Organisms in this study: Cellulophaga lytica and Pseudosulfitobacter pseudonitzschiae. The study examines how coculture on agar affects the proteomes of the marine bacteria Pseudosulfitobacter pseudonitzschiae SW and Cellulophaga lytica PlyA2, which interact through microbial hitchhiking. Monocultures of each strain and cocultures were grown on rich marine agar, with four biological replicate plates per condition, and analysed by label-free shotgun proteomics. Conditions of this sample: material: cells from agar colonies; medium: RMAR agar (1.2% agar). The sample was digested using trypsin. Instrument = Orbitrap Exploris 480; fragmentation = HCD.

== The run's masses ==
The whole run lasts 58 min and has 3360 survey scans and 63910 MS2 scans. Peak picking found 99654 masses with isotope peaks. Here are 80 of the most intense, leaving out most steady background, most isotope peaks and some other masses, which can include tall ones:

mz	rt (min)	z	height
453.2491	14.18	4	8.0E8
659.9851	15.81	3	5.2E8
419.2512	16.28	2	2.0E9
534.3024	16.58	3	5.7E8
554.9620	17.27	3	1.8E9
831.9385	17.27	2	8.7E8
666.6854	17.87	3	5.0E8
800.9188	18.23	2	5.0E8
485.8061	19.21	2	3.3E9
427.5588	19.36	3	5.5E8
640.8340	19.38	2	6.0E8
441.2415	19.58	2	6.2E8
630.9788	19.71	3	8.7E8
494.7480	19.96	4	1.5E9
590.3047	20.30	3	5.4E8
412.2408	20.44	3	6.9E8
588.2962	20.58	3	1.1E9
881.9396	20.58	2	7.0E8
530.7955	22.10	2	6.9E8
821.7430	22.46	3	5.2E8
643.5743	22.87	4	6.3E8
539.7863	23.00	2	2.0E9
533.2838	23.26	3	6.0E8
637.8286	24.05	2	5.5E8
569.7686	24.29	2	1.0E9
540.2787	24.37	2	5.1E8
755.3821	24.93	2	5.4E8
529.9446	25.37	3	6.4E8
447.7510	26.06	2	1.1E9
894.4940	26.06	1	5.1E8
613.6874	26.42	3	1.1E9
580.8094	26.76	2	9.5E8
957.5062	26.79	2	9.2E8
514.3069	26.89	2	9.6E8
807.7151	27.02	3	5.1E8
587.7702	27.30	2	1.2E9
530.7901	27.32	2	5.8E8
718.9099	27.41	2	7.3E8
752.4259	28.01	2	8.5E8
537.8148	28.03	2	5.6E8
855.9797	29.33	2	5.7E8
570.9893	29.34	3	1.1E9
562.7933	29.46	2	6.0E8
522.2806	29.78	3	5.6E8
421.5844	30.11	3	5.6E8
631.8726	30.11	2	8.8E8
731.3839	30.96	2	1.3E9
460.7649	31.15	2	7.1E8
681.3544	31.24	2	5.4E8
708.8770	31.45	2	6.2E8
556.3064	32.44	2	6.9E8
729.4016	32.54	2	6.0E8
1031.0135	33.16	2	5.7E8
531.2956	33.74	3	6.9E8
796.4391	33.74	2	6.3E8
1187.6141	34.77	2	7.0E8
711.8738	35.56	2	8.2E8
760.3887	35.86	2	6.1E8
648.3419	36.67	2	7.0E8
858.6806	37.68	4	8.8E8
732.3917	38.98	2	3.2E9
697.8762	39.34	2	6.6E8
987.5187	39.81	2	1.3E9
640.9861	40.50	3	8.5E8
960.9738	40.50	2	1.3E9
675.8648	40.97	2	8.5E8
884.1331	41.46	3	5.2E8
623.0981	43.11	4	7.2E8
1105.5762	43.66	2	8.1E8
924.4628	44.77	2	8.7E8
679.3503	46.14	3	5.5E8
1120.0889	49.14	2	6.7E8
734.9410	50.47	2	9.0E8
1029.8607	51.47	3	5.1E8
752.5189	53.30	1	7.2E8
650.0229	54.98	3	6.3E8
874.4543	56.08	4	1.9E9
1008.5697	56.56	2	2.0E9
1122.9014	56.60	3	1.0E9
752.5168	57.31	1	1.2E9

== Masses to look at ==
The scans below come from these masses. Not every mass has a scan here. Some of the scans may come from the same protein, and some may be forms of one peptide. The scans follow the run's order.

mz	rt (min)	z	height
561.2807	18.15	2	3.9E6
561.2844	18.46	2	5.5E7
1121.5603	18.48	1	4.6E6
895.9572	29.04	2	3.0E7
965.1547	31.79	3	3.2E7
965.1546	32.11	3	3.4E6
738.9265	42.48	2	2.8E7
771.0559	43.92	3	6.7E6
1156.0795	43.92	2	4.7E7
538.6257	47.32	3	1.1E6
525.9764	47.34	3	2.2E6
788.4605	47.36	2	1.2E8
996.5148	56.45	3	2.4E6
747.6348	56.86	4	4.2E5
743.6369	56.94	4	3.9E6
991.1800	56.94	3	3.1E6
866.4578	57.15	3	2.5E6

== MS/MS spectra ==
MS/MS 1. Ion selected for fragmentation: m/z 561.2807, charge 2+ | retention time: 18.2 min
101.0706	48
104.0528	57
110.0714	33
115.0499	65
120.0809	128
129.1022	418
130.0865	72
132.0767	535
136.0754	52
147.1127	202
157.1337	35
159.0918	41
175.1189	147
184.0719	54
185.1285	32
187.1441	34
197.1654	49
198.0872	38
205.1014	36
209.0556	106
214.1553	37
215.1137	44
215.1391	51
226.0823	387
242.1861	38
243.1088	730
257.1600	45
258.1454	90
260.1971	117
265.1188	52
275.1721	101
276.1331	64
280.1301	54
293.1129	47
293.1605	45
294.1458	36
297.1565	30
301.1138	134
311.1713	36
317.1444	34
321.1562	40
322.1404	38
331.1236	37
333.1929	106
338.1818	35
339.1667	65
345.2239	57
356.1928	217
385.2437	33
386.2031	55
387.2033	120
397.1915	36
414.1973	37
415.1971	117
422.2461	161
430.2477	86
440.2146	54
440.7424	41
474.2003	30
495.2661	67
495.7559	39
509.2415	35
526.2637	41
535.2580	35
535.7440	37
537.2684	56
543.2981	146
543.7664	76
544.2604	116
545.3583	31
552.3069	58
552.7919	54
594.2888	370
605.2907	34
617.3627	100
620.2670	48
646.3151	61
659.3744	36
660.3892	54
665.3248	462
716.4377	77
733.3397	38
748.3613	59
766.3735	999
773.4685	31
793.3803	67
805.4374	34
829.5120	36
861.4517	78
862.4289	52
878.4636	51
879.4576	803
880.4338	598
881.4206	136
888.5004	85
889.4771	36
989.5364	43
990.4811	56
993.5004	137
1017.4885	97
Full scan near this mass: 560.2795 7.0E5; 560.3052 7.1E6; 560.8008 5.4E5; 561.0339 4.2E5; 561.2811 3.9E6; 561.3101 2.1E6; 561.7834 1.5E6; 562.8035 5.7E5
Matches:
- NQLTAGDFQK, fairly high, 90%
Source protein: DNA-directed RNA polymerase subunit alpha (rpoA, F0RF18)
Interpreted peaks: 147.1127: y1+, 275.1721: y2+, 537.2684: y4+, 594.2888: y5+, 665.3248: y6+, 766.3735: y7+, 879.4576: y8+, 243.1088: b2+, 356.1928: b3+, 129.1022: y1-H2O+, 130.0865: y1-NH3+, 257.1600: y2-H2O+, 258.1454: y2-NH3+, 748.3613: y7-H2O+, 861.4517: y8-H2O+, 862.4289: y8-NH3+, 990.4811: y9-NH3+, 226.0823: b2-NH3+, 338.1818: b3-H2O+, 339.1667: b3-NH3+, 440.2146: b4-NH3+, 215.1137: a2+, 187.1441: internal LT-CO, 215.1391: internal LT, 276.1331: internal FQ, 101.0706: imm. Q, 120.0809: imm. F

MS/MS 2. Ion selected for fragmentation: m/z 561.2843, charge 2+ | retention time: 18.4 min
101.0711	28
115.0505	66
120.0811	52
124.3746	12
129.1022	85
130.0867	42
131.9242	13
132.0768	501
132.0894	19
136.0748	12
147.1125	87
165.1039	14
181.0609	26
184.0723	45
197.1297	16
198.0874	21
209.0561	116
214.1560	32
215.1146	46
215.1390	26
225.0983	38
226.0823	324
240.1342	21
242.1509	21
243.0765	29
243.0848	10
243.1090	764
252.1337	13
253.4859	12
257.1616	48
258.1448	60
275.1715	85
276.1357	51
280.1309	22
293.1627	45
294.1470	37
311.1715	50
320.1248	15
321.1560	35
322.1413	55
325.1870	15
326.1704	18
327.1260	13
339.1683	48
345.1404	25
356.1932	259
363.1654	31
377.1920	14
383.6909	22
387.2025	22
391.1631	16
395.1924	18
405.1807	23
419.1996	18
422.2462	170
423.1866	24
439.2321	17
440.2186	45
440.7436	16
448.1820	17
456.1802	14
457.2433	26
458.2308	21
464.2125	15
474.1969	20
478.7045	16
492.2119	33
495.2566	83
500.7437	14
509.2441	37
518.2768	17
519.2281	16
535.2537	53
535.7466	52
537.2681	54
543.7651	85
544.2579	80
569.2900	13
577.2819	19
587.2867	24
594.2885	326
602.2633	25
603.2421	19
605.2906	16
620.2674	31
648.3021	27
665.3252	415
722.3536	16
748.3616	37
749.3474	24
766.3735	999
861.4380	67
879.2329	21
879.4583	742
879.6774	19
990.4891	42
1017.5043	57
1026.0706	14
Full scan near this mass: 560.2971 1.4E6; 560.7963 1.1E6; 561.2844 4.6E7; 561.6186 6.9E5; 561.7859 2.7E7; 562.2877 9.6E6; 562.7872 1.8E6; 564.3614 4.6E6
The same precursor as scan 1 and at about the same time. Shared peaks include that scan's b3+, y1+, y2+, y4+, y5+, y6+, y7+ and y8+.
Matches:
- NQLTAGDFQK, high, 99%
Source protein: DNA-directed RNA polymerase subunit alpha (rpoA, F0RF18)
Interpreted peaks: 147.1125: y1+, 275.1715: y2+, 537.2681: y4+, 594.2885: y5+, 665.3252: y6+, 766.3735: y7+, 383.6909: y7++, 879.4583: y8+, 243.1090: b2+, 356.1932: b3+, 457.2433: b4+, 129.1022: y1-H2O+, 130.0867: y1-NH3+, 257.1616: y2-H2O+, 258.1448: y2-NH3+, 648.3021: y6-NH3+, 748.3616: y7-H2O+, 749.3474: y7-NH3+, 990.4891: y9-NH3+, 495.2566: y9-H2O++, 225.0983: b2-H2O+, 226.0823: b2-NH3+, 339.1683: b3-NH3+, 439.2321: b4-H2O+, 440.2186: b4-NH3+, 215.1146: a2+, 197.1297: internal LT-H2O, 214.1560: internal QL-CO, 215.1390: internal LT, 242.1509: internal QL, 276.1357: internal FQ, 320.1248: internal GDF, 345.1404: internal TAGD, 391.1631: internal DFQ, 448.1820: internal GDFQ, 101.0711: imm. Q, 120.0811: imm. F

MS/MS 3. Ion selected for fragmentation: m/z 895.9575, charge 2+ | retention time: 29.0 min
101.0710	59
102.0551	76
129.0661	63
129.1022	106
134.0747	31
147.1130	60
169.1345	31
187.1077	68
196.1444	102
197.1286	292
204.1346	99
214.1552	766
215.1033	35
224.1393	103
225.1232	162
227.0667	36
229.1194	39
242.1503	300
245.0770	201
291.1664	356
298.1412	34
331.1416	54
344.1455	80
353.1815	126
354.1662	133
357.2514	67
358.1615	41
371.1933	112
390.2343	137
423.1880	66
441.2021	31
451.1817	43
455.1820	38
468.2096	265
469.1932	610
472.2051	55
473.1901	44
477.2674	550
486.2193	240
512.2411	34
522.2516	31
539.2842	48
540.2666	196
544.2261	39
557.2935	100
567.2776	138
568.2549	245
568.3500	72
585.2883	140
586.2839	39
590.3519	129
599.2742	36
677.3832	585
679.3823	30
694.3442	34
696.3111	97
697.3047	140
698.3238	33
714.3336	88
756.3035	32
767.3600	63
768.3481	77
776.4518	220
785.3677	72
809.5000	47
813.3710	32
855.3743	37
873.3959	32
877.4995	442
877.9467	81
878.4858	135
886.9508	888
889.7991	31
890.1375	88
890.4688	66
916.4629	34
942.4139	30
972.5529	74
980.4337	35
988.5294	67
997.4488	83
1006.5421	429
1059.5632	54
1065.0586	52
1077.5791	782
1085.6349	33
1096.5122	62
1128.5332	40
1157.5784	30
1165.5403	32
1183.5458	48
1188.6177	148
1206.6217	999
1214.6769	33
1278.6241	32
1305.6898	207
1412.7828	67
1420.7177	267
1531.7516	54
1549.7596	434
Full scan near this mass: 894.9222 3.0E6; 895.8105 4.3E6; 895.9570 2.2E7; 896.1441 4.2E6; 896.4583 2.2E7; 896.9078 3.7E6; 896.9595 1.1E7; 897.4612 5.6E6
Matches:
- QIEDVEAETVSISVSGK, high, 99%
Source protein: DNA-directed RNA polymerase subunit alpha (rpoA, F0RF18)
Interpreted peaks: 147.1130: y1+, 204.1346: y2+, 291.1664: y3+, 390.2343: y4+, 477.2674: y5+, 590.3519: y6+, 677.3832: y7+, 776.4518: y8+, 877.4995: y9+, 1006.5421: y10+, 1077.5791: y11+, 1206.6217: y12+, 1305.6898: y13+, 1420.7177: y14+, 1549.7596: y15+, 242.1503: b2+, 371.1933: b3+, 486.2193: b4+, 585.2883: b5+, 714.3336: b6+, 785.3677: b7+, 129.1022: y1-H2O+, 187.1077: y2-NH3+, 988.5294: y10-H2O+, 1059.5632: y11-H2O+, 1188.6177: y12-H2O+, 1531.7516: y15-H2O+, 224.1393: b2-H2O+, 225.1232: b2-NH3+, 353.1815: b3-H2O+, 354.1662: b3-NH3+, 468.2096: b4-H2O+, 469.1932: b4-NH3+, 567.2776: b5-H2O+, 697.3047: b6-NH3+, 767.3600: b7-H2O+, 768.3481: b7-NH3+, 997.4488: b9-H2O+, 1096.5122: b10-H2O+, 1183.5458: b11-H2O+, 101.0710: a1+, 214.1552: a2+, 557.2935: a5+, 886.9508: precursor-H2O++, 215.1033: internal DV, 227.0667: internal ED-H2O, 229.1194: internal VE, 245.0770: internal ED, 344.1455: internal EDV, 358.1615: internal IED, 473.1901: internal EDVE, 102.0551: imm. E
Further peaks fit a co-eluting peptide: QMAILHSYSNKPTELYIQPNPIK [z=3] - 331.1416: b3+, 357.2514: y3+, 568.3500: y5+, 972.5529: y8+, 1085.6349: y9+, 1214.6769: y10+, 1412.7828: y12+

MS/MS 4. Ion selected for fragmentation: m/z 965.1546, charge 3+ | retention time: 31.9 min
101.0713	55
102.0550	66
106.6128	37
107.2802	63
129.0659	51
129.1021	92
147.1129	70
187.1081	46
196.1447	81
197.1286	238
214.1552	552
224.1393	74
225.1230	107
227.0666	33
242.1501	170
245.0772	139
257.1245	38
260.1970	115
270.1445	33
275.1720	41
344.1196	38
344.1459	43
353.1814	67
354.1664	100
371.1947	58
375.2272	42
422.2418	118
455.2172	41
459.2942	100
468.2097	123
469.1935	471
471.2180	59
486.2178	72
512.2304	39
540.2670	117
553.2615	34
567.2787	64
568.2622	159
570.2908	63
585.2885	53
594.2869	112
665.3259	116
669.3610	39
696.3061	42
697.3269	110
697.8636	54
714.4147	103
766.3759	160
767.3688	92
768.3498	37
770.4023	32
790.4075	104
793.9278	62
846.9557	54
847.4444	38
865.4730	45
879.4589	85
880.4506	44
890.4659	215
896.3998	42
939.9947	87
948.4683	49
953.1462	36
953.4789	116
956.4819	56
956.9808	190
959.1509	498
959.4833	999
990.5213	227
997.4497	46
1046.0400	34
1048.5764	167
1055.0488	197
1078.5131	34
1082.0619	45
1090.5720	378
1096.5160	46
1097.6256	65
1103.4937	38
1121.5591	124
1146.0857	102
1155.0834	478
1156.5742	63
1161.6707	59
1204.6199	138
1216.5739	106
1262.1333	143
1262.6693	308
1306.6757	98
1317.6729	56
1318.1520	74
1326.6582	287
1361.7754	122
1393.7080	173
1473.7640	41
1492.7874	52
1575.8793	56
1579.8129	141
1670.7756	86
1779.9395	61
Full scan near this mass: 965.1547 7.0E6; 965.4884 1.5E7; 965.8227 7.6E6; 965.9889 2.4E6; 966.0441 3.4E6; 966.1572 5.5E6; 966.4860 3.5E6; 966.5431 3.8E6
Relative to scan 3, this peptide measures about 1102.54 Da heavier. Recurring here: scan 3's b2+, b3+, b4+, b5+ and y1+. Shifted by that mass: scan 3's y2+ to 1306.6757 (y12+ here), y3+ to 1393.7080 (y13+ here), y4+ to 1492.7874 (y14+ here), y5+ to 1579.8129 (y15+ here), y7+ to 1779.9395 (y17+ here).
Matches:
- QIEDVEAETVSISVSGKNQLTAGDFQK, high, 99%
Source protein: DNA-directed RNA polymerase subunit alpha (rpoA, F0RF18)
Interpreted peaks: 147.1129: y1+, 275.1720: y2+, 422.2418: y3+, 594.2869: y5+, 665.3259: y6+, 766.3759: y7+, 879.4589: y8+, 1121.5591: y10+, 1306.6757: y12+, 1393.7080: y13+, 1492.7874: y14+, 1579.8129: y15+, 790.4075: y15++, 846.9557: y16++, 1779.9395: y17+, 890.4659: y17++, 939.9947: y18++, 990.5213: y19++, 1055.0488: y20++, 1090.5720: y21++, 1155.0834: y22++, 1204.6199: y23++, 1262.1333: y24++, 1326.6582: y25++, 242.1501: b2+, 371.1947: b3+, 486.2178: b4+, 585.2885: b5+, 129.1021: y1-H2O+, 1046.0400: y20-H2O++, 1082.0619: y21-NH3++, 1146.0857: y22-H2O++, 1318.1520: y25-NH3++, 224.1393: b2-H2O+, 225.1230: b2-NH3+, 353.1814: b3-H2O+, 354.1664: b3-NH3+, 468.2097: b4-H2O+, 469.1935: b4-NH3+, 567.2787: b5-H2O+, 568.2622: b5-NH3+, 767.3688: b7-H2O+, 768.3498: b7-NH3+, 896.3998: b8-H2O+, 997.4497: b9-H2O+, 1096.5160: b10-H2O+, 101.0713: a1+, 214.1552: a2+, 959.1509: precursor-H2O+++, 959.4833: precursor-NH3+++, 129.0659: internal AG, 187.1081: internal VS, 227.0666: internal ED-H2O, 245.0772: internal ED, 344.1459: internal EDV, 102.0550: imm. E

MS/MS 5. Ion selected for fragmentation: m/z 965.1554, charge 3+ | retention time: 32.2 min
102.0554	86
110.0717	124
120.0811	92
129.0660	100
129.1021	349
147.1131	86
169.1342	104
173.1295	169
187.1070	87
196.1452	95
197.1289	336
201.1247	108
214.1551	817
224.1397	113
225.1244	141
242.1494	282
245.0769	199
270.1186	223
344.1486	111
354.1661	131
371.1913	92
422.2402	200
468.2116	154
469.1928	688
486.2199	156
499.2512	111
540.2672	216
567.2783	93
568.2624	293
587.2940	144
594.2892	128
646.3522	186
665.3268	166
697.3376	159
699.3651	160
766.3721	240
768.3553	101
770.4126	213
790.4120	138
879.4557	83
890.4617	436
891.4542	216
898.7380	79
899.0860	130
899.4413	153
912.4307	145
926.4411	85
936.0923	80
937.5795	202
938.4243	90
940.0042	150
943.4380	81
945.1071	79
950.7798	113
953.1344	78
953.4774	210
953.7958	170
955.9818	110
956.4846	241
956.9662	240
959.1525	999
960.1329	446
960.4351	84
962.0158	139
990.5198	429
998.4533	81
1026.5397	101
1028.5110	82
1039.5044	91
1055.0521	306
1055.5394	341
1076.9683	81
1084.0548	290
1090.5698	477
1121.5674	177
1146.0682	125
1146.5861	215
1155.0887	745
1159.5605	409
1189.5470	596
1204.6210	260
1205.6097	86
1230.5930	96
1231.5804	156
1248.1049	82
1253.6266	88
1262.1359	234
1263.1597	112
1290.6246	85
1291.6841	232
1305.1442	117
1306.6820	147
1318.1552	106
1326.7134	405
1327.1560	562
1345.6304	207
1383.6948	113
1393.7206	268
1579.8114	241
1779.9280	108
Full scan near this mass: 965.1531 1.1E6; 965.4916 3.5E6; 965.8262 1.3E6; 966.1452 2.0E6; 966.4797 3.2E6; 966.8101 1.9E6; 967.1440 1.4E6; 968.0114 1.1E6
The same precursor as scan 4 and at about the same time. The peaks in common include that scan's y17++, y18++, y19++, y20++, y21++, y22++, y23++ and y24++.
Matches:
- QIEDVEAETVSISVSGKNQLTAGDFQK, high, 99%
Source protein: DNA-directed RNA polymerase subunit alpha (rpoA, F0RF18)
Interpreted peaks: 147.1131: y1+, 422.2402: y3+, 594.2892: y5+, 665.3268: y6+, 766.3721: y7+, 879.4557: y8+, 1121.5674: y10+, 1306.6820: y12+, 1393.7206: y13+, 1579.8114: y15+, 790.4120: y15++, 1779.9280: y17+, 890.4617: y17++, 940.0042: y18++, 990.5198: y19++, 1055.0521: y20++, 1090.5698: y21++, 1155.0887: y22++, 1204.6210: y23++, 1262.1359: y24++, 242.1494: b2+, 371.1913: b3+, 486.2199: b4+, 129.1021: y1-H2O+, 1146.0682: y22-H2O++, 1146.5861: y22-NH3++, 1253.6266: y24-NH3++, 1318.1552: y25-NH3++, 224.1397: b2-H2O+, 225.1244: b2-NH3+, 354.1661: b3-NH3+, 468.2116: b4-H2O+, 469.1928: b4-NH3+, 567.2783: b5-H2O+, 568.2624: b5-NH3+, 768.3553: b7-NH3+, 1055.5394: b20-H2O++, 214.1551: a2+, 959.1525: precursor-H2O+++, 129.0660: internal AG, 173.1295: internal TV-CO, 187.1070: internal VS, 201.1247: internal TV, 245.0769: internal ED, 344.1486: internal EDV, 102.0554: imm. E, 120.0811: imm. F

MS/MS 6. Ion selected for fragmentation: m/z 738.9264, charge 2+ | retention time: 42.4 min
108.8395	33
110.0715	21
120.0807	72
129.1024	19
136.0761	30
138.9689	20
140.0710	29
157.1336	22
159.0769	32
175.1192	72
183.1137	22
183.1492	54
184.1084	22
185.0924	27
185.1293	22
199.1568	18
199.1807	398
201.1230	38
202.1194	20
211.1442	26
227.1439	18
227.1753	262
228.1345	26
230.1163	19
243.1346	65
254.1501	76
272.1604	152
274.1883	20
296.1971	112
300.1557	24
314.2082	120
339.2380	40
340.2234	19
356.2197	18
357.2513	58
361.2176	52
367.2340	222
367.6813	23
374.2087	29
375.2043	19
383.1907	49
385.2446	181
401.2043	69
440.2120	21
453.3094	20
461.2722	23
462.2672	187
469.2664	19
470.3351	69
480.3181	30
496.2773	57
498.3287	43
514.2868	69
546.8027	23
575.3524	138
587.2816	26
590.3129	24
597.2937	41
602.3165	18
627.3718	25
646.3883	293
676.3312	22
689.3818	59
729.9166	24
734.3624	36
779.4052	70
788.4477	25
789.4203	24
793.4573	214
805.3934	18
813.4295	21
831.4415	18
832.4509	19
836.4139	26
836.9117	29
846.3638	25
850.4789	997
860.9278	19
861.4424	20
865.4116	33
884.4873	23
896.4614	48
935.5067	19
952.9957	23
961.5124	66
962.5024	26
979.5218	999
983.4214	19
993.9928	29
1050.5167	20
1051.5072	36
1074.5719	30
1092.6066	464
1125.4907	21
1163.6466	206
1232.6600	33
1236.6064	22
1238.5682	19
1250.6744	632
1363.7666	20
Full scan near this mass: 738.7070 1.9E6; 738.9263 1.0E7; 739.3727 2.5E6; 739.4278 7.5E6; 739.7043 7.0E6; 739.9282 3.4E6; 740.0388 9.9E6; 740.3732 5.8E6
Matches:
- LLSALEGFAITSVR, high, 99%
Source protein: DNA-directed RNA polymerase subunit alpha (rpoA, F0RF18)
Interpreted peaks: 175.1192: y1+, 274.1883: y2+, 361.2176: y3+, 462.2672: y4+, 575.3524: y5+, 646.3883: y6+, 793.4573: y7+, 850.4789: y8+, 979.5218: y9+, 1092.6066: y10+, 546.8027: y10++, 1163.6466: y11+, 1250.6744: y12+, 1363.7666: y13+, 227.1753: b2+, 314.2082: b3+, 385.2446: b4+, 498.3287: b5+, 627.3718: b6+, 961.5124: y9-H2O+, 962.5024: y9-NH3+, 1232.6600: y12-H2O+, 296.1971: b3-H2O+, 367.2340: b4-H2O+, 480.3181: b5-H2O+, 884.4873: b9-H2O+, 199.1807: a2+, 357.2513: a4+, 470.3351: a5+, 729.9166: precursor-H2O++, 157.1336: internal AL-CO, 159.0769: internal SA, 183.1137: internal LS-H2O, 185.1293: internal AL, 201.1230: internal LS, 243.1346: internal LE, 254.1501: internal LSA-H2O, 272.1604: internal LSA, 300.1557: internal LEG, 401.2043: internal SALE, 120.0807: imm. F

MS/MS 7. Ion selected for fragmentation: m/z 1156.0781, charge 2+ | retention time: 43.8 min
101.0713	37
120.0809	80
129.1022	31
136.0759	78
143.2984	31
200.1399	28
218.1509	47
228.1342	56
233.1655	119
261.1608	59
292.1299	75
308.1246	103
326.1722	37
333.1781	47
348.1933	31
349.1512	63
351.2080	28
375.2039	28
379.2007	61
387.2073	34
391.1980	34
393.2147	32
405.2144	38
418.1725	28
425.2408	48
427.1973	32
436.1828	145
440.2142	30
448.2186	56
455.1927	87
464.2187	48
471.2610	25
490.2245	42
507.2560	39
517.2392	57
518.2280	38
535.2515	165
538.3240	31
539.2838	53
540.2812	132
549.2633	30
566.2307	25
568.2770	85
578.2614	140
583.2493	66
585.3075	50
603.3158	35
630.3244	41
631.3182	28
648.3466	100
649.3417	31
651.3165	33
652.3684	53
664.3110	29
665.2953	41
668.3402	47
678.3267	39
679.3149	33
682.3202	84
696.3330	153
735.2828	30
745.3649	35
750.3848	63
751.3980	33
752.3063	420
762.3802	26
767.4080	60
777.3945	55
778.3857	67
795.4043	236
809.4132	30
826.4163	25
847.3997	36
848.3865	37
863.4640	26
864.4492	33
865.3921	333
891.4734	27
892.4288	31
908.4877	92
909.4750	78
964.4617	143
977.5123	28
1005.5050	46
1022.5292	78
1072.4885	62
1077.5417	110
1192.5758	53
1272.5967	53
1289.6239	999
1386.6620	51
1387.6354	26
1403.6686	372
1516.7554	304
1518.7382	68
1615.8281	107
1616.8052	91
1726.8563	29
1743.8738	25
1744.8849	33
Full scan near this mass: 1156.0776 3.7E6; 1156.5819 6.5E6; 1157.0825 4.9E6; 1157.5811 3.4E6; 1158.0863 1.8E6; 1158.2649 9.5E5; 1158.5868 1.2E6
Matches:
- FISGYQVLNPDLVIC[+71.0371]NMDAK, fairly high, 90%
Source protein: DNA-directed RNA polymerase subunit alpha (rpoA, F0RF18)
Interpreted peaks: 218.1509: y2+, 333.1781: y3+, 464.2187: y4+, 578.2614: y5+, 752.3063: y6+, 865.3921: y7+, 964.4617: y8+, 1077.5417: y9+, 1192.5758: y10+, 1289.6239: y11+, 1403.6686: y12+, 1516.7554: y13+, 1615.8281: y14+, 1743.8738: y15+, 261.1608: b2+, 348.1933: b3+, 405.2144: b4+, 568.2770: b5+, 696.3330: b6+, 795.4043: b7+, 908.4877: b8+, 1022.5292: b9+, 129.1022: y1-H2O+, 200.1399: y2-H2O+, 735.2828: y6-NH3+, 1272.5967: y11-NH3+, 1726.8563: y15-NH3+, 387.2073: b4-H2O+, 678.3267: b6-H2O+, 679.3149: b6-NH3+, 777.3945: b7-H2O+, 778.3857: b7-NH3+, 891.4734: b8-NH3+, 1005.5050: b9-NH3+, 233.1655: a2+, 540.2812: a5+, 668.3402: a6+, 767.4080: a7+, 228.1342: internal QV, 292.1299: internal YQ, 308.1246: internal SGY, 326.1722: internal PDL, 349.1512: internal GYQ, 391.1980: internal YQV, 425.2408: internal PDLV, 436.1828: internal SGYQ, 440.2142: internal LNPD, 448.2186: internal GYQV, 538.3240: internal PDLVI, 101.0713: imm. Q, 120.0809: imm. F, 136.0759: imm. Y, 1744.8849: y15+ 13C

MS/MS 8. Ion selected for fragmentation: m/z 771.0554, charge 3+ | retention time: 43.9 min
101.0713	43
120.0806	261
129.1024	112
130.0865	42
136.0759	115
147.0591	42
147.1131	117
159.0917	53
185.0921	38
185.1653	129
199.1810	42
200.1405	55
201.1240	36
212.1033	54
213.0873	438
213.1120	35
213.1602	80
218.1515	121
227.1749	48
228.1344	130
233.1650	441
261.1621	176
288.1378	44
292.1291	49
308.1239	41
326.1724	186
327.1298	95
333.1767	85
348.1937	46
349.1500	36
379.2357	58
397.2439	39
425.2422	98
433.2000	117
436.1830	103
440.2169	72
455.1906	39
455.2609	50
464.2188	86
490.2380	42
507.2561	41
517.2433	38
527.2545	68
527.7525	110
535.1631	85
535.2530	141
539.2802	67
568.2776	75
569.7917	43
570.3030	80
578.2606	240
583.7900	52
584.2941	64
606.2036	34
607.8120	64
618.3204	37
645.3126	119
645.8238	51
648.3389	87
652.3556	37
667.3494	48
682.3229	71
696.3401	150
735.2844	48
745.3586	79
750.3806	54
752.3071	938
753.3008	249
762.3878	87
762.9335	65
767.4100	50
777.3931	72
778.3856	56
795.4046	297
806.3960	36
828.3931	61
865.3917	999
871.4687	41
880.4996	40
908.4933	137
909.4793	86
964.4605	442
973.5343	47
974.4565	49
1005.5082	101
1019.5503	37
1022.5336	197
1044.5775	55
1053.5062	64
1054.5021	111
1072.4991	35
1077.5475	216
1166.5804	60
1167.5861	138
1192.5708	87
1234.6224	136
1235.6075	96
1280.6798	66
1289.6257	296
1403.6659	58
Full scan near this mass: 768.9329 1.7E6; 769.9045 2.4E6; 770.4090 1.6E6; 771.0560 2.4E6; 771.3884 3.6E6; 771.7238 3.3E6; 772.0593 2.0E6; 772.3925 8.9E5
The same neutral mass as scan 7, at another charge and at about the same time. The peaks in common include that scan's y5+, y6+, y7+, y8+, y9+, y10+, y11+ and y12+.
Matches:
- FISGYQVLNPDLVIC[+71.0371]NMDAK, fairly high, 90%
Source protein: DNA-directed RNA polymerase subunit alpha (rpoA, F0RF18)
Interpreted peaks: 147.1131: y1+, 218.1515: y2+, 333.1767: y3+, 464.2188: y4+, 578.2606: y5+, 752.3071: y6+, 865.3917: y7+, 433.2000: y7++, 964.4605: y8+, 1077.5475: y9+, 539.2802: y9++, 1192.5708: y10+, 1289.6257: y11+, 645.3126: y11++, 1403.6659: y12+, 261.1621: b2+, 348.1937: b3+, 568.2776: b5+, 696.3401: b6+, 795.4046: b7+, 908.4933: b8+, 1022.5336: b9+, 1234.6224: b11+, 129.1024: y1-H2O+, 130.0865: y1-NH3+, 200.1405: y2-H2O+, 201.1240: y2-NH3+, 735.2844: y6-NH3+, 777.3931: b7-H2O+, 778.3856: b7-NH3+, 1005.5082: b9-NH3+, 233.1650: a2+, 767.4100: a7+, 880.4996: a8+, 185.0921: internal PD-CO, 185.1653: internal VL-CO, 212.1033: internal NP, 213.0873: internal PD, 213.1602: internal VL, 228.1344: internal QV, 288.1378: internal IC[+71.0371], 292.1291: internal YQ, 308.1239: internal SGY, 326.1724: internal PDL, 327.1298: internal NPD, 349.1500: internal GYQ, 425.2422: internal PDLV, 436.1830: internal SGYQ, 440.2169: internal LNPD, 455.2609: internal QVLN, 535.1631: internal C[+71.0371]NMD, 101.0713: imm. Q, 120.0806: imm. F, 136.0759: imm. Y

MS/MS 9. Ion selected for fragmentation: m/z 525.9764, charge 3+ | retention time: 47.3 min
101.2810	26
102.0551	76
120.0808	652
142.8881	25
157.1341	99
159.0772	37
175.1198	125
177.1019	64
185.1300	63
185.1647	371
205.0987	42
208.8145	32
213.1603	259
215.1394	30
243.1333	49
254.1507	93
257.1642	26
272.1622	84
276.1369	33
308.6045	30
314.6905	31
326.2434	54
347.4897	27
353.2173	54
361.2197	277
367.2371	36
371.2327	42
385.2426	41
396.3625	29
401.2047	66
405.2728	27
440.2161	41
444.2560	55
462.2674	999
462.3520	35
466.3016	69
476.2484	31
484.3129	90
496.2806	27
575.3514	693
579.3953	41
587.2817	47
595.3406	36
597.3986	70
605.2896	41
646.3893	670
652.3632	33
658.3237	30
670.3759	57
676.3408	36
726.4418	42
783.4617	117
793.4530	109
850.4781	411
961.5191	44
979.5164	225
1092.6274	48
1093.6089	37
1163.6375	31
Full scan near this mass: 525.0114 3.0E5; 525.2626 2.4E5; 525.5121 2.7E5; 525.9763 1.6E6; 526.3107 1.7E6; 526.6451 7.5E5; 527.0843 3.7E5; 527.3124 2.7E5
Relative to scan 6, the neutral mass is about 99.07 Da heavier. The peaks in common include that scan's y3+, y4+, y5+, y6+, y7+, y8+, y9+ and y11+. Moved by the same mass: scan 6's b2+ to 326.2434 (b3+ here), b4+ to 484.3129 (b5+ here), b5+ to 597.3986 (b6+ here), b6+ to 726.4418 (b7+ here).
Matches:
- VLLSALEGFAITSVR, high, 99%
Source protein: DNA-directed RNA polymerase subunit alpha (rpoA, F0RF18)
Interpreted peaks: 175.1198: y1+, 361.2197: y3+, 462.2674: y4+, 575.3514: y5+, 646.3893: y6+, 793.4530: y7+, 850.4781: y8+, 979.5164: y9+, 1163.6375: y11+, 213.1603: b2+, 326.2434: b3+, 484.3129: b5+, 597.3986: b6+, 726.4418: b7+, 783.4617: b8+, 257.1642: y2-NH3+, 444.2560: y4-H2O+, 314.6905: y6-H2O++, 961.5191: y9-H2O+, 466.3016: b5-H2O+, 185.1647: a2+, 157.1341: internal AL-CO, 159.0772: internal SA, 177.1019: internal GF-CO, 185.1300: internal AL, 205.0987: internal GF, 215.1394: internal IT, 243.1333: internal LE, 254.1507: internal LSA-H2O, 272.1622: internal LSA, 276.1369: internal GFA, 385.2426: internal LLSA, 401.2047: internal SALE, 102.0551: imm. E, 120.0808: imm. F

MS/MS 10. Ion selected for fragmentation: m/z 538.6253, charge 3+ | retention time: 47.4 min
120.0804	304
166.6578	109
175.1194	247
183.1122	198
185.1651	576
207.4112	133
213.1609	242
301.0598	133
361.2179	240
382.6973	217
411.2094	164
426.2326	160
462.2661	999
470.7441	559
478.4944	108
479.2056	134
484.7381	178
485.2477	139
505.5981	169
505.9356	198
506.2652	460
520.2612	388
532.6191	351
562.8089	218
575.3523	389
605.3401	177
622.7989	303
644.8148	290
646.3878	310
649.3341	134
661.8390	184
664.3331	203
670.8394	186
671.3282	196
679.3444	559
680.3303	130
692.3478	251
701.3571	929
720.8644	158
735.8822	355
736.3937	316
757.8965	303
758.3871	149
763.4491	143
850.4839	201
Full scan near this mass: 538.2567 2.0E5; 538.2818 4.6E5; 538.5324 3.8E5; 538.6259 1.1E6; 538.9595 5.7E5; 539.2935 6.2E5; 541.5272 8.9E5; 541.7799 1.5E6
Against scan 9, this peptide measures about 37.95 Da heavier. Shared peaks include that scan's b2+, y1+, y3+, y4+, y5+, y6+ and y8+.
Matches:
- VLLSALEGFAITSVR with a calcium ion in place of two protons (+37.947 Da); the site is not settled, fairly high, 90%
Source protein: DNA-directed RNA polymerase subunit alpha (rpoA, F0RF18)
Interpreted peaks: 175.1194: y1+, 361.2179: y3+, 462.2661: y4+, 575.3523: y5+, 646.3878: y6+, 850.4839: y8+, 644.8148: y12++, 701.3571: y13++, 757.8965: y14++, 505.5981: y14+++, 213.1609: b2+, 692.3478: y13-H2O++, 185.1651: a2+, 532.6191: precursor-H2O+++, 120.0804: imm. F, 505.9356: y14+++ 13C

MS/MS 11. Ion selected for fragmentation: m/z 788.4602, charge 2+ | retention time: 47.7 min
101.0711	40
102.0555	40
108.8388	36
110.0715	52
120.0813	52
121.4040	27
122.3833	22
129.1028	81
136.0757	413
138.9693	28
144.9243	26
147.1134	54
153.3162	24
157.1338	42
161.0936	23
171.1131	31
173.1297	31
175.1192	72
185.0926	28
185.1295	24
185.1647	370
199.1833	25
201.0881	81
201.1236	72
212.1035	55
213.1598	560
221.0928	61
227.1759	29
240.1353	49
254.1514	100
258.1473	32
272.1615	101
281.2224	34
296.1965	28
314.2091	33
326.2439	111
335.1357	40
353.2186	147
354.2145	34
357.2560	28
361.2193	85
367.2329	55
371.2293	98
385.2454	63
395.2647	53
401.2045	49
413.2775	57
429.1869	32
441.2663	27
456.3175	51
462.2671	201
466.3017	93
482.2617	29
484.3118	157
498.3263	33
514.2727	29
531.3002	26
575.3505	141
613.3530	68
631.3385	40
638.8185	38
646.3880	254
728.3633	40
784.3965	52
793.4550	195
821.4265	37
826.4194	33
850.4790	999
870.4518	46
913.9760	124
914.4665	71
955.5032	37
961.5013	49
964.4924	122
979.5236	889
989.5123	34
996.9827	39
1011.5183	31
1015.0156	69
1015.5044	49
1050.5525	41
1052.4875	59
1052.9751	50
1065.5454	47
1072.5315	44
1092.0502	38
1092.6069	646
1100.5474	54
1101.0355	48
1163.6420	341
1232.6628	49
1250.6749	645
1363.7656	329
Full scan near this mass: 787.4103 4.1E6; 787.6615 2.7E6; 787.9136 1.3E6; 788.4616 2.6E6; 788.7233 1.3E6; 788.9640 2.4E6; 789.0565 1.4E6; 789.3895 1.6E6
Same neutral mass as scan 9, in a different charge state and at about the same time. Shared peaks include scan 9's y3+, y4+, y5+, y6+, y7+, y8+, y9+ and y11+.
Matches:
- VLLSALEGFAITSVR, high, 99%
Source protein: DNA-directed RNA polymerase subunit alpha (rpoA, F0RF18)
Interpreted peaks: 175.1192: y1+, 361.2193: y3+, 462.2671: y4+, 575.3505: y5+, 646.3880: y6+, 793.4550: y7+, 850.4790: y8+, 979.5236: y9+, 1092.6069: y10+, 1163.6420: y11+, 1250.6749: y12+, 1363.7656: y13+, 213.1598: b2+, 326.2439: b3+, 413.2775: b4+, 484.3118: b5+, 961.5013: y9-H2O+, 1232.6628: y12-H2O+, 395.2647: b4-H2O+, 466.3017: b5-H2O+, 185.1647: a2+, 456.3175: a5+, 157.1338: internal AL-CO, 173.1297: internal LS-CO, 185.1295: internal AL, 201.1236: internal LS, 227.1759: internal LL, 254.1514: internal LSA-H2O, 272.1615: internal LSA, 296.1965: internal LLS-H2O, 314.2091: internal LLS, 385.2454: internal LLSA, 401.2045: internal SALE, 102.0555: imm. E, 120.0813: imm. F

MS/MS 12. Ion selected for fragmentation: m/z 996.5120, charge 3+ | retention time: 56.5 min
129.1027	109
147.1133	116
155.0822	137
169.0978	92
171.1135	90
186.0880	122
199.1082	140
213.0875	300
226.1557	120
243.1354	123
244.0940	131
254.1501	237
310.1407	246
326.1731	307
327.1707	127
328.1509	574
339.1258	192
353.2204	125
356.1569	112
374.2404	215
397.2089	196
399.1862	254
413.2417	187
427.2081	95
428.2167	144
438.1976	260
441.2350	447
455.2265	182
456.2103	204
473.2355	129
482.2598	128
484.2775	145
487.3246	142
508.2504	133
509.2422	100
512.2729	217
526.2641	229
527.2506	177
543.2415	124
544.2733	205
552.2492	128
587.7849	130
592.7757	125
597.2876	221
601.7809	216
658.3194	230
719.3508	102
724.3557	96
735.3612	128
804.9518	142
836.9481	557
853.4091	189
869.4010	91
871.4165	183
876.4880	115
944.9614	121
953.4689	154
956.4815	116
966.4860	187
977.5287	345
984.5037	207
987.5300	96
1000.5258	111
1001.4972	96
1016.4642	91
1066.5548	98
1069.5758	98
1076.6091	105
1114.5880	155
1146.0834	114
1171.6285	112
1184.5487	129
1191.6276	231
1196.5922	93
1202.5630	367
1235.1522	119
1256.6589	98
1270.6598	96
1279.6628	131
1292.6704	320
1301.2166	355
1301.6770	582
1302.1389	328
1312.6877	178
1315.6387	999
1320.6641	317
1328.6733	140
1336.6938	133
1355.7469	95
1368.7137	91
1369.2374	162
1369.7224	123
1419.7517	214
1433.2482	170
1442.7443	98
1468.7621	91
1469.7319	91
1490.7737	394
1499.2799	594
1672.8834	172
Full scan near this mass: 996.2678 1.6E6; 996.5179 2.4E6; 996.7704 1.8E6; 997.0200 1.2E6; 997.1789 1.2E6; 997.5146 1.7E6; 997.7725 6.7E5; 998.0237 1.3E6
Matches:
- MDKVEHEFSVIPGVVEDVTEM[Oxidation]ILNLK, high, 99%
Source protein: DNA-directed RNA polymerase subunit alpha (rpoA, F0RF18)
Interpreted peaks: 147.1133: y1+, 374.2404: y3+, 487.3246: y4+, 876.4880: y7+, 977.5287: y8+, 1076.6091: y9+, 1191.6276: y10+, 1320.6641: y11+, 1419.7517: y12+, 1672.8834: y15+, 836.9481: y15++, 1016.4642: b8+, 552.2492: b9++, 1202.5630: b10+, 601.7809: b10++, 1315.6387: b11+, 658.3194: b11++, 1469.7319: b13+, 735.3612: b13++, 129.1027: y1-H2O+, 1355.7469: y12-CH4SO+, 804.9518: y15-CH4SO++, 543.2415: b9-H2O++, 1184.5487: b10-H2O+, 592.7757: b10-H2O++, 254.1501: internal PGV, 353.2204: internal PGVV, 482.2598: internal PGVVE, 597.2876: internal PGVVED

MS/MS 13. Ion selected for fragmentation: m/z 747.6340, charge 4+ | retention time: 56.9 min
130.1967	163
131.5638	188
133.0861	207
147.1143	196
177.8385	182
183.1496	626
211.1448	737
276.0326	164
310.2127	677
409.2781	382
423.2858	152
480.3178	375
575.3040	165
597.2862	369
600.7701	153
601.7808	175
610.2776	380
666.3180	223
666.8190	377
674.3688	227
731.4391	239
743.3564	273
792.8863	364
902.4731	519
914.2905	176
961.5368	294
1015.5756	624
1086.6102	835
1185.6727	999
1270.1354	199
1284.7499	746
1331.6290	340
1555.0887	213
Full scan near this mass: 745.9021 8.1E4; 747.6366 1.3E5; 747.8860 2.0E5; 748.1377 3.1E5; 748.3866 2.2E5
Matches:
- M[Oxidation]DKVEHEFSVIPGVVEDVTEMILNLK, low, 60%
Source protein: DNA-directed RNA polymerase subunit alpha (rpoA, F0RF18), if the peptide is right
Interpreted peaks: 147.1143: y1+, 731.4391: y6+, 961.5368: y8+, 1331.6290: b11+, 666.3180: b11++, 743.3564: b13++, 792.8863: b14++, 600.7701: b10-H2O++

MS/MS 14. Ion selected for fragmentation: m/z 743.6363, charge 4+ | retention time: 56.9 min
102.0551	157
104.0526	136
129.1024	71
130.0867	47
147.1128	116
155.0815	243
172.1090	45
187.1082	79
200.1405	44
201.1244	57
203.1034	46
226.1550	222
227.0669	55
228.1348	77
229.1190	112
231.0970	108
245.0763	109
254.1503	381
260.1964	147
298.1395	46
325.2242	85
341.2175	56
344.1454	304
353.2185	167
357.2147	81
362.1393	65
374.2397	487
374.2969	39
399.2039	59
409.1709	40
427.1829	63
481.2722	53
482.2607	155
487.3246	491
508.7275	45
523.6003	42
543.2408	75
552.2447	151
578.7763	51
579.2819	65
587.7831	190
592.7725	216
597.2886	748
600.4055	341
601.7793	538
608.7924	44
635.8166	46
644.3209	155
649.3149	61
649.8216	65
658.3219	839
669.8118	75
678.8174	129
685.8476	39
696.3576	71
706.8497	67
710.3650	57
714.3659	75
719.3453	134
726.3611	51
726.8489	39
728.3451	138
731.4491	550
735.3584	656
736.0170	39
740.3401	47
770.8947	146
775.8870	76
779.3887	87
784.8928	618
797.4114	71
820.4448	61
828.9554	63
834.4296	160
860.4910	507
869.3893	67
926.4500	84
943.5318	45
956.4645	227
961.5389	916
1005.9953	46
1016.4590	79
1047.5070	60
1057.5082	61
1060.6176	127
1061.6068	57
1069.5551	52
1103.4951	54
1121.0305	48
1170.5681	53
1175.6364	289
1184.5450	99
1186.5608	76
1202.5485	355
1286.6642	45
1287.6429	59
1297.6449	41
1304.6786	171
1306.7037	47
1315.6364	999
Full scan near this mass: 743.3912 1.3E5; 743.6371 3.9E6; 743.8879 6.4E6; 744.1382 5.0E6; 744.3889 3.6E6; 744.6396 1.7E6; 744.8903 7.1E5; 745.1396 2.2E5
Compared with scan 12, the neutral mass is about 16.00 Da lighter. Shared peaks include scan 12's b10+, b10++, b11+, b11++, b13++, y1+, y3+ and y4+. Moved by the same mass: that scan's y7+ to 860.4910, y8+ to 961.5389, y9+ to 1060.6176, y10+ to 1175.6364, y11+ to 1304.6786.
Matches:
- MDKVEHEFSVIPGVVEDVTEMILNLK, high, 99%
Source protein: DNA-directed RNA polymerase subunit alpha (rpoA, F0RF18)
Interpreted peaks: 147.1128: y1+, 260.1964: y2+, 374.2397: y3+, 487.3246: y4+, 600.4055: y5+, 731.4491: y6+, 860.4910: y7+, 961.5389: y8+, 481.2722: y8++, 1060.6176: y9+, 1175.6364: y10+, 1304.6786: y11+, 828.9554: y15++, 740.3401: b6+, 869.3893: b7+, 1016.4590: b8+, 508.7275: b8++, 552.2447: b9++, 1202.5485: b10+, 601.7793: b10++, 1315.6364: b11+, 658.3219: b11++, 706.8497: b12++, 735.3584: b13++, 784.8928: b14++, 523.6003: b14+++, 834.4296: b15++, 956.4645: b17++, 1005.9953: b18++, 1186.5608: b21++, 129.1024: y1-H2O+, 130.0867: y1-NH3+, 357.2147: y3-NH3+, 943.5318: y8-H2O+, 1286.6642: y11-H2O+, 1287.6429: y11-NH3+, 543.2408: b9-H2O++, 1184.5450: b10-H2O+, 592.7725: b10-H2O++, 649.3149: b11-H2O++, 726.8489: b13-NH3++, 775.8870: b14-H2O++, 1047.5070: b19-H2O++, 155.0815: internal PG, 187.1082: internal SV, 200.1405: internal LN-CO, 201.1244: internal VT, 203.1034: internal TE-CO, 227.0669: internal ED-H2O, 228.1348: internal LN, 229.1190: internal VE, 231.0970: internal TE, 245.0763: internal ED, 254.1503: internal PGV, 341.2175: internal ILN, 344.1454: internal VED, 353.2185: internal PGVV, 362.1393: internal TEM, 482.2607: internal PGVVE, 597.2886: internal PGVVED, 102.0551: imm. E, 104.0526: imm. M, 649.8216: b11-H2O++ 13C

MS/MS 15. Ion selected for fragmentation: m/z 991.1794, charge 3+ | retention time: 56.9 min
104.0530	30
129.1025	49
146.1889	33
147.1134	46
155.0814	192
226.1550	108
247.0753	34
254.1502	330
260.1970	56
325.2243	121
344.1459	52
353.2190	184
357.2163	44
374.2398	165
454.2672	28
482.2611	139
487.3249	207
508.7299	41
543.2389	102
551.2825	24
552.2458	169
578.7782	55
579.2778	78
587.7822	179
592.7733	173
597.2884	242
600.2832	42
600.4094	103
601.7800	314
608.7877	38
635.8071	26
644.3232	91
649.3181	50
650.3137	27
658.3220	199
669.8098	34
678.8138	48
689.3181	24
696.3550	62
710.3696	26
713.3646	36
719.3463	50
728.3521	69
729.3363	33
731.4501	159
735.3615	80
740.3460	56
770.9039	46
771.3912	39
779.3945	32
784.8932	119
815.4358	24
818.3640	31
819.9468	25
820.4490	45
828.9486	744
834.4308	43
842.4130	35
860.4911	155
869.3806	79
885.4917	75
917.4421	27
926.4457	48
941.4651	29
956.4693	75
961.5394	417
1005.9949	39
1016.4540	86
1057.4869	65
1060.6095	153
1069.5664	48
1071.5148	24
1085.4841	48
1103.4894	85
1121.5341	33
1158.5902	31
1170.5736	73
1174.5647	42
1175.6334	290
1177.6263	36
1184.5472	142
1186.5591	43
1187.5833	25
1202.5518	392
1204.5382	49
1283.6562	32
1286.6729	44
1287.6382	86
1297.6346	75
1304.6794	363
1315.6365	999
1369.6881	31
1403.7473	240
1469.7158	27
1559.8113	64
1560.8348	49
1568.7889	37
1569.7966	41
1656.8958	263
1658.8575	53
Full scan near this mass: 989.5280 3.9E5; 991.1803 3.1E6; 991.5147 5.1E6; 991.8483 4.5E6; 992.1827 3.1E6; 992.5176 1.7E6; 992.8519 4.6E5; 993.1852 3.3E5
The same neutral mass as scan 14, in a different charge state and at about the same time. The peaks in common include scan 14's y5+, y6+, y7+, y8+, y9+, y10+, y11+ and y15++.
Matches:
- MDKVEHEFSVIPGVVEDVTEMILNLK, high, 99%
Source protein: DNA-directed RNA polymerase subunit alpha (rpoA, F0RF18)
Interpreted peaks: 147.1134: y1+, 260.1970: y2+, 374.2398: y3+, 487.3249: y4+, 600.4094: y5+, 731.4501: y6+, 860.4911: y7+, 961.5394: y8+, 1060.6095: y9+, 1175.6334: y10+, 1304.6794: y11+, 1403.7473: y12+, 1656.8958: y15+, 828.9486: y15++, 885.4917: y16++, 247.0753: b2+, 740.3460: b6+, 869.3806: b7+, 1016.4540: b8+, 508.7299: b8++, 1103.4894: b9+, 552.2458: b9++, 1202.5518: b10+, 601.7800: b10++, 1315.6365: b11+, 658.3220: b11++, 1469.7158: b13+, 735.3615: b13++, 1568.7889: b14+, 784.8932: b14++, 834.4308: b15++, 956.4693: b17++, 1005.9949: b18++, 1186.5591: b21++, 129.1025: y1-H2O+, 357.2163: y3-NH3+, 1286.6729: y11-H2O+, 644.3232: y11-NH3++, 819.9468: y15-H2O++, 1085.4841: b9-H2O+, 543.2389: b9-H2O++, 1184.5472: b10-H2O+, 592.7733: b10-H2O++, 1297.6346: b11-H2O+, 649.3181: b11-H2O++, 1174.5647: a10+, 1287.6382: a11+, 155.0814: internal PG, 254.1502: internal PGV, 344.1459: internal VED, 353.2190: internal PGVV, 482.2611: internal PGVVE, 597.2884: internal PGVVED, 104.0530: imm. M, 820.4490: y15-H2O++ 13C, 1569.7966: b14+ 13C

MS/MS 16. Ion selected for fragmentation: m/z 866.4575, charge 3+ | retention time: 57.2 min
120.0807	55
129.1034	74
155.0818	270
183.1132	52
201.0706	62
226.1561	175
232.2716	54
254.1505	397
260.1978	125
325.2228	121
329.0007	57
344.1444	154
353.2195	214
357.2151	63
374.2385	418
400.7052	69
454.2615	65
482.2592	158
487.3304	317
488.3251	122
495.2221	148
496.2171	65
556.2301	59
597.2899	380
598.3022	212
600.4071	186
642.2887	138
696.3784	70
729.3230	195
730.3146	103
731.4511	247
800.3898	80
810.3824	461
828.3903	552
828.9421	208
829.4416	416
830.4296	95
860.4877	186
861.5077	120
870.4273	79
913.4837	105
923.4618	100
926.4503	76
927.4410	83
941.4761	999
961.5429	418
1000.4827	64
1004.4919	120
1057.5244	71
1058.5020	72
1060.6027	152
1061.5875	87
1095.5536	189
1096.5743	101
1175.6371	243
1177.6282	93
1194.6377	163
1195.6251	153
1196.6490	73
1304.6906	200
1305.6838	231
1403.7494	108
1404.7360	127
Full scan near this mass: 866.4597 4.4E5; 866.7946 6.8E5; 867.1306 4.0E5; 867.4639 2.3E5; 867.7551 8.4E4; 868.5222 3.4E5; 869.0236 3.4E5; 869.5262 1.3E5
Compared with scan 14, the neutral mass is about 374.17 Da lighter. The peaks in common include scan 14's y5+, y6+, y7+, y8+, y9+, y10+, y11+ and y15++. Shifted by that mass: scan 14's b7+ to 495.2221 (b4+ here), b8+ to 642.2887 (b5+ here), b10+ to 828.3903 (b7+ here), b11+ to 941.4761 (b8+ here).
Matches:
- VEHEFSVIPGVVEDVTEMILNLK, high, 99%
Source protein: DNA-directed RNA polymerase subunit alpha (rpoA, F0RF18)
Interpreted peaks: 260.1978: y2+, 374.2385: y3+, 487.3304: y4+, 600.4071: y5+, 731.4511: y6+, 860.4877: y7+, 961.5429: y8+, 1060.6027: y9+, 1175.6371: y10+, 1304.6906: y11+, 1403.7494: y12+, 828.9421: y15++, 495.2221: b4+, 642.2887: b5+, 729.3230: b6+, 828.3903: b7+, 941.4761: b8+, 1095.5536: b10+, 1194.6377: b11+, 129.1034: y1-H2O+, 357.2151: y3-NH3+, 810.3824: b7-H2O+, 923.4618: b8-H2O+, 1404.7360: b13-H2O+, 913.4837: a8+, 155.0818: internal PG, 254.1505: internal PGV, 344.1444: internal VED, 353.2195: internal PGVV, 482.2592: internal PGVVE, 597.2899: internal PGVVED, 120.0807: imm. F, 1305.6838: y11+ 13C

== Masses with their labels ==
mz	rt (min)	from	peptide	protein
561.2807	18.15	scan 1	NQLTAGDFQK	rpoA
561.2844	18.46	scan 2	NQLTAGDFQK	rpoA
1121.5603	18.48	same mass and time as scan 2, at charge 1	NQLTAGDFQK	rpoA
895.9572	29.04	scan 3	QIEDVEAETVSISVSGK	rpoA
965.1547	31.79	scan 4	QIEDVEAETVSISVSGKNQLTAGDFQK	rpoA
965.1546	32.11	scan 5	QIEDVEAETVSISVSGKNQLTAGDFQK	rpoA
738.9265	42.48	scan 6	LLSALEGFAITSVR	rpoA
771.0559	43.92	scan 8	FISGYQVLNPDLVIC[+71.0371]NMDAK	rpoA
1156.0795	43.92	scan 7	FISGYQVLNPDLVIC[+71.0371]NMDAK	rpoA
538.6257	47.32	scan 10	VLLSALEGFAITSVR with a calcium ion in place of two protons (+37.947 Da) (unlocalised)	rpoA
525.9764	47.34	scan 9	VLLSALEGFAITSVR	rpoA
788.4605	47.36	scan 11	VLLSALEGFAITSVR	rpoA
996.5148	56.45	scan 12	MDKVEHEFSVIPGVVEDVTEM[Oxidation]ILNLK	rpoA
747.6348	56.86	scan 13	M[Oxidation]DKVEHEFSVIPGVVEDVTEMILNLK (uncertain)	rpoA, if the peptide is right
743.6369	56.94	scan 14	MDKVEHEFSVIPGVVEDVTEMILNLK	rpoA
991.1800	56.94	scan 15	MDKVEHEFSVIPGVVEDVTEMILNLK	rpoA
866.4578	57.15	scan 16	VEHEFSVIPGVVEDVTEMILNLK	rpoA

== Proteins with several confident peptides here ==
- Scans 1, 2, 3, 4, 5, 6, 7, 8, 9, 10, 11, 12, 14, 15 and 16: 8 peptides of DNA-directed RNA polymerase subunit alpha (rpoA, F0RF18). These scans cover residues 44-84 and 91-137 of its 330 residues. Scan 13 may belong here too.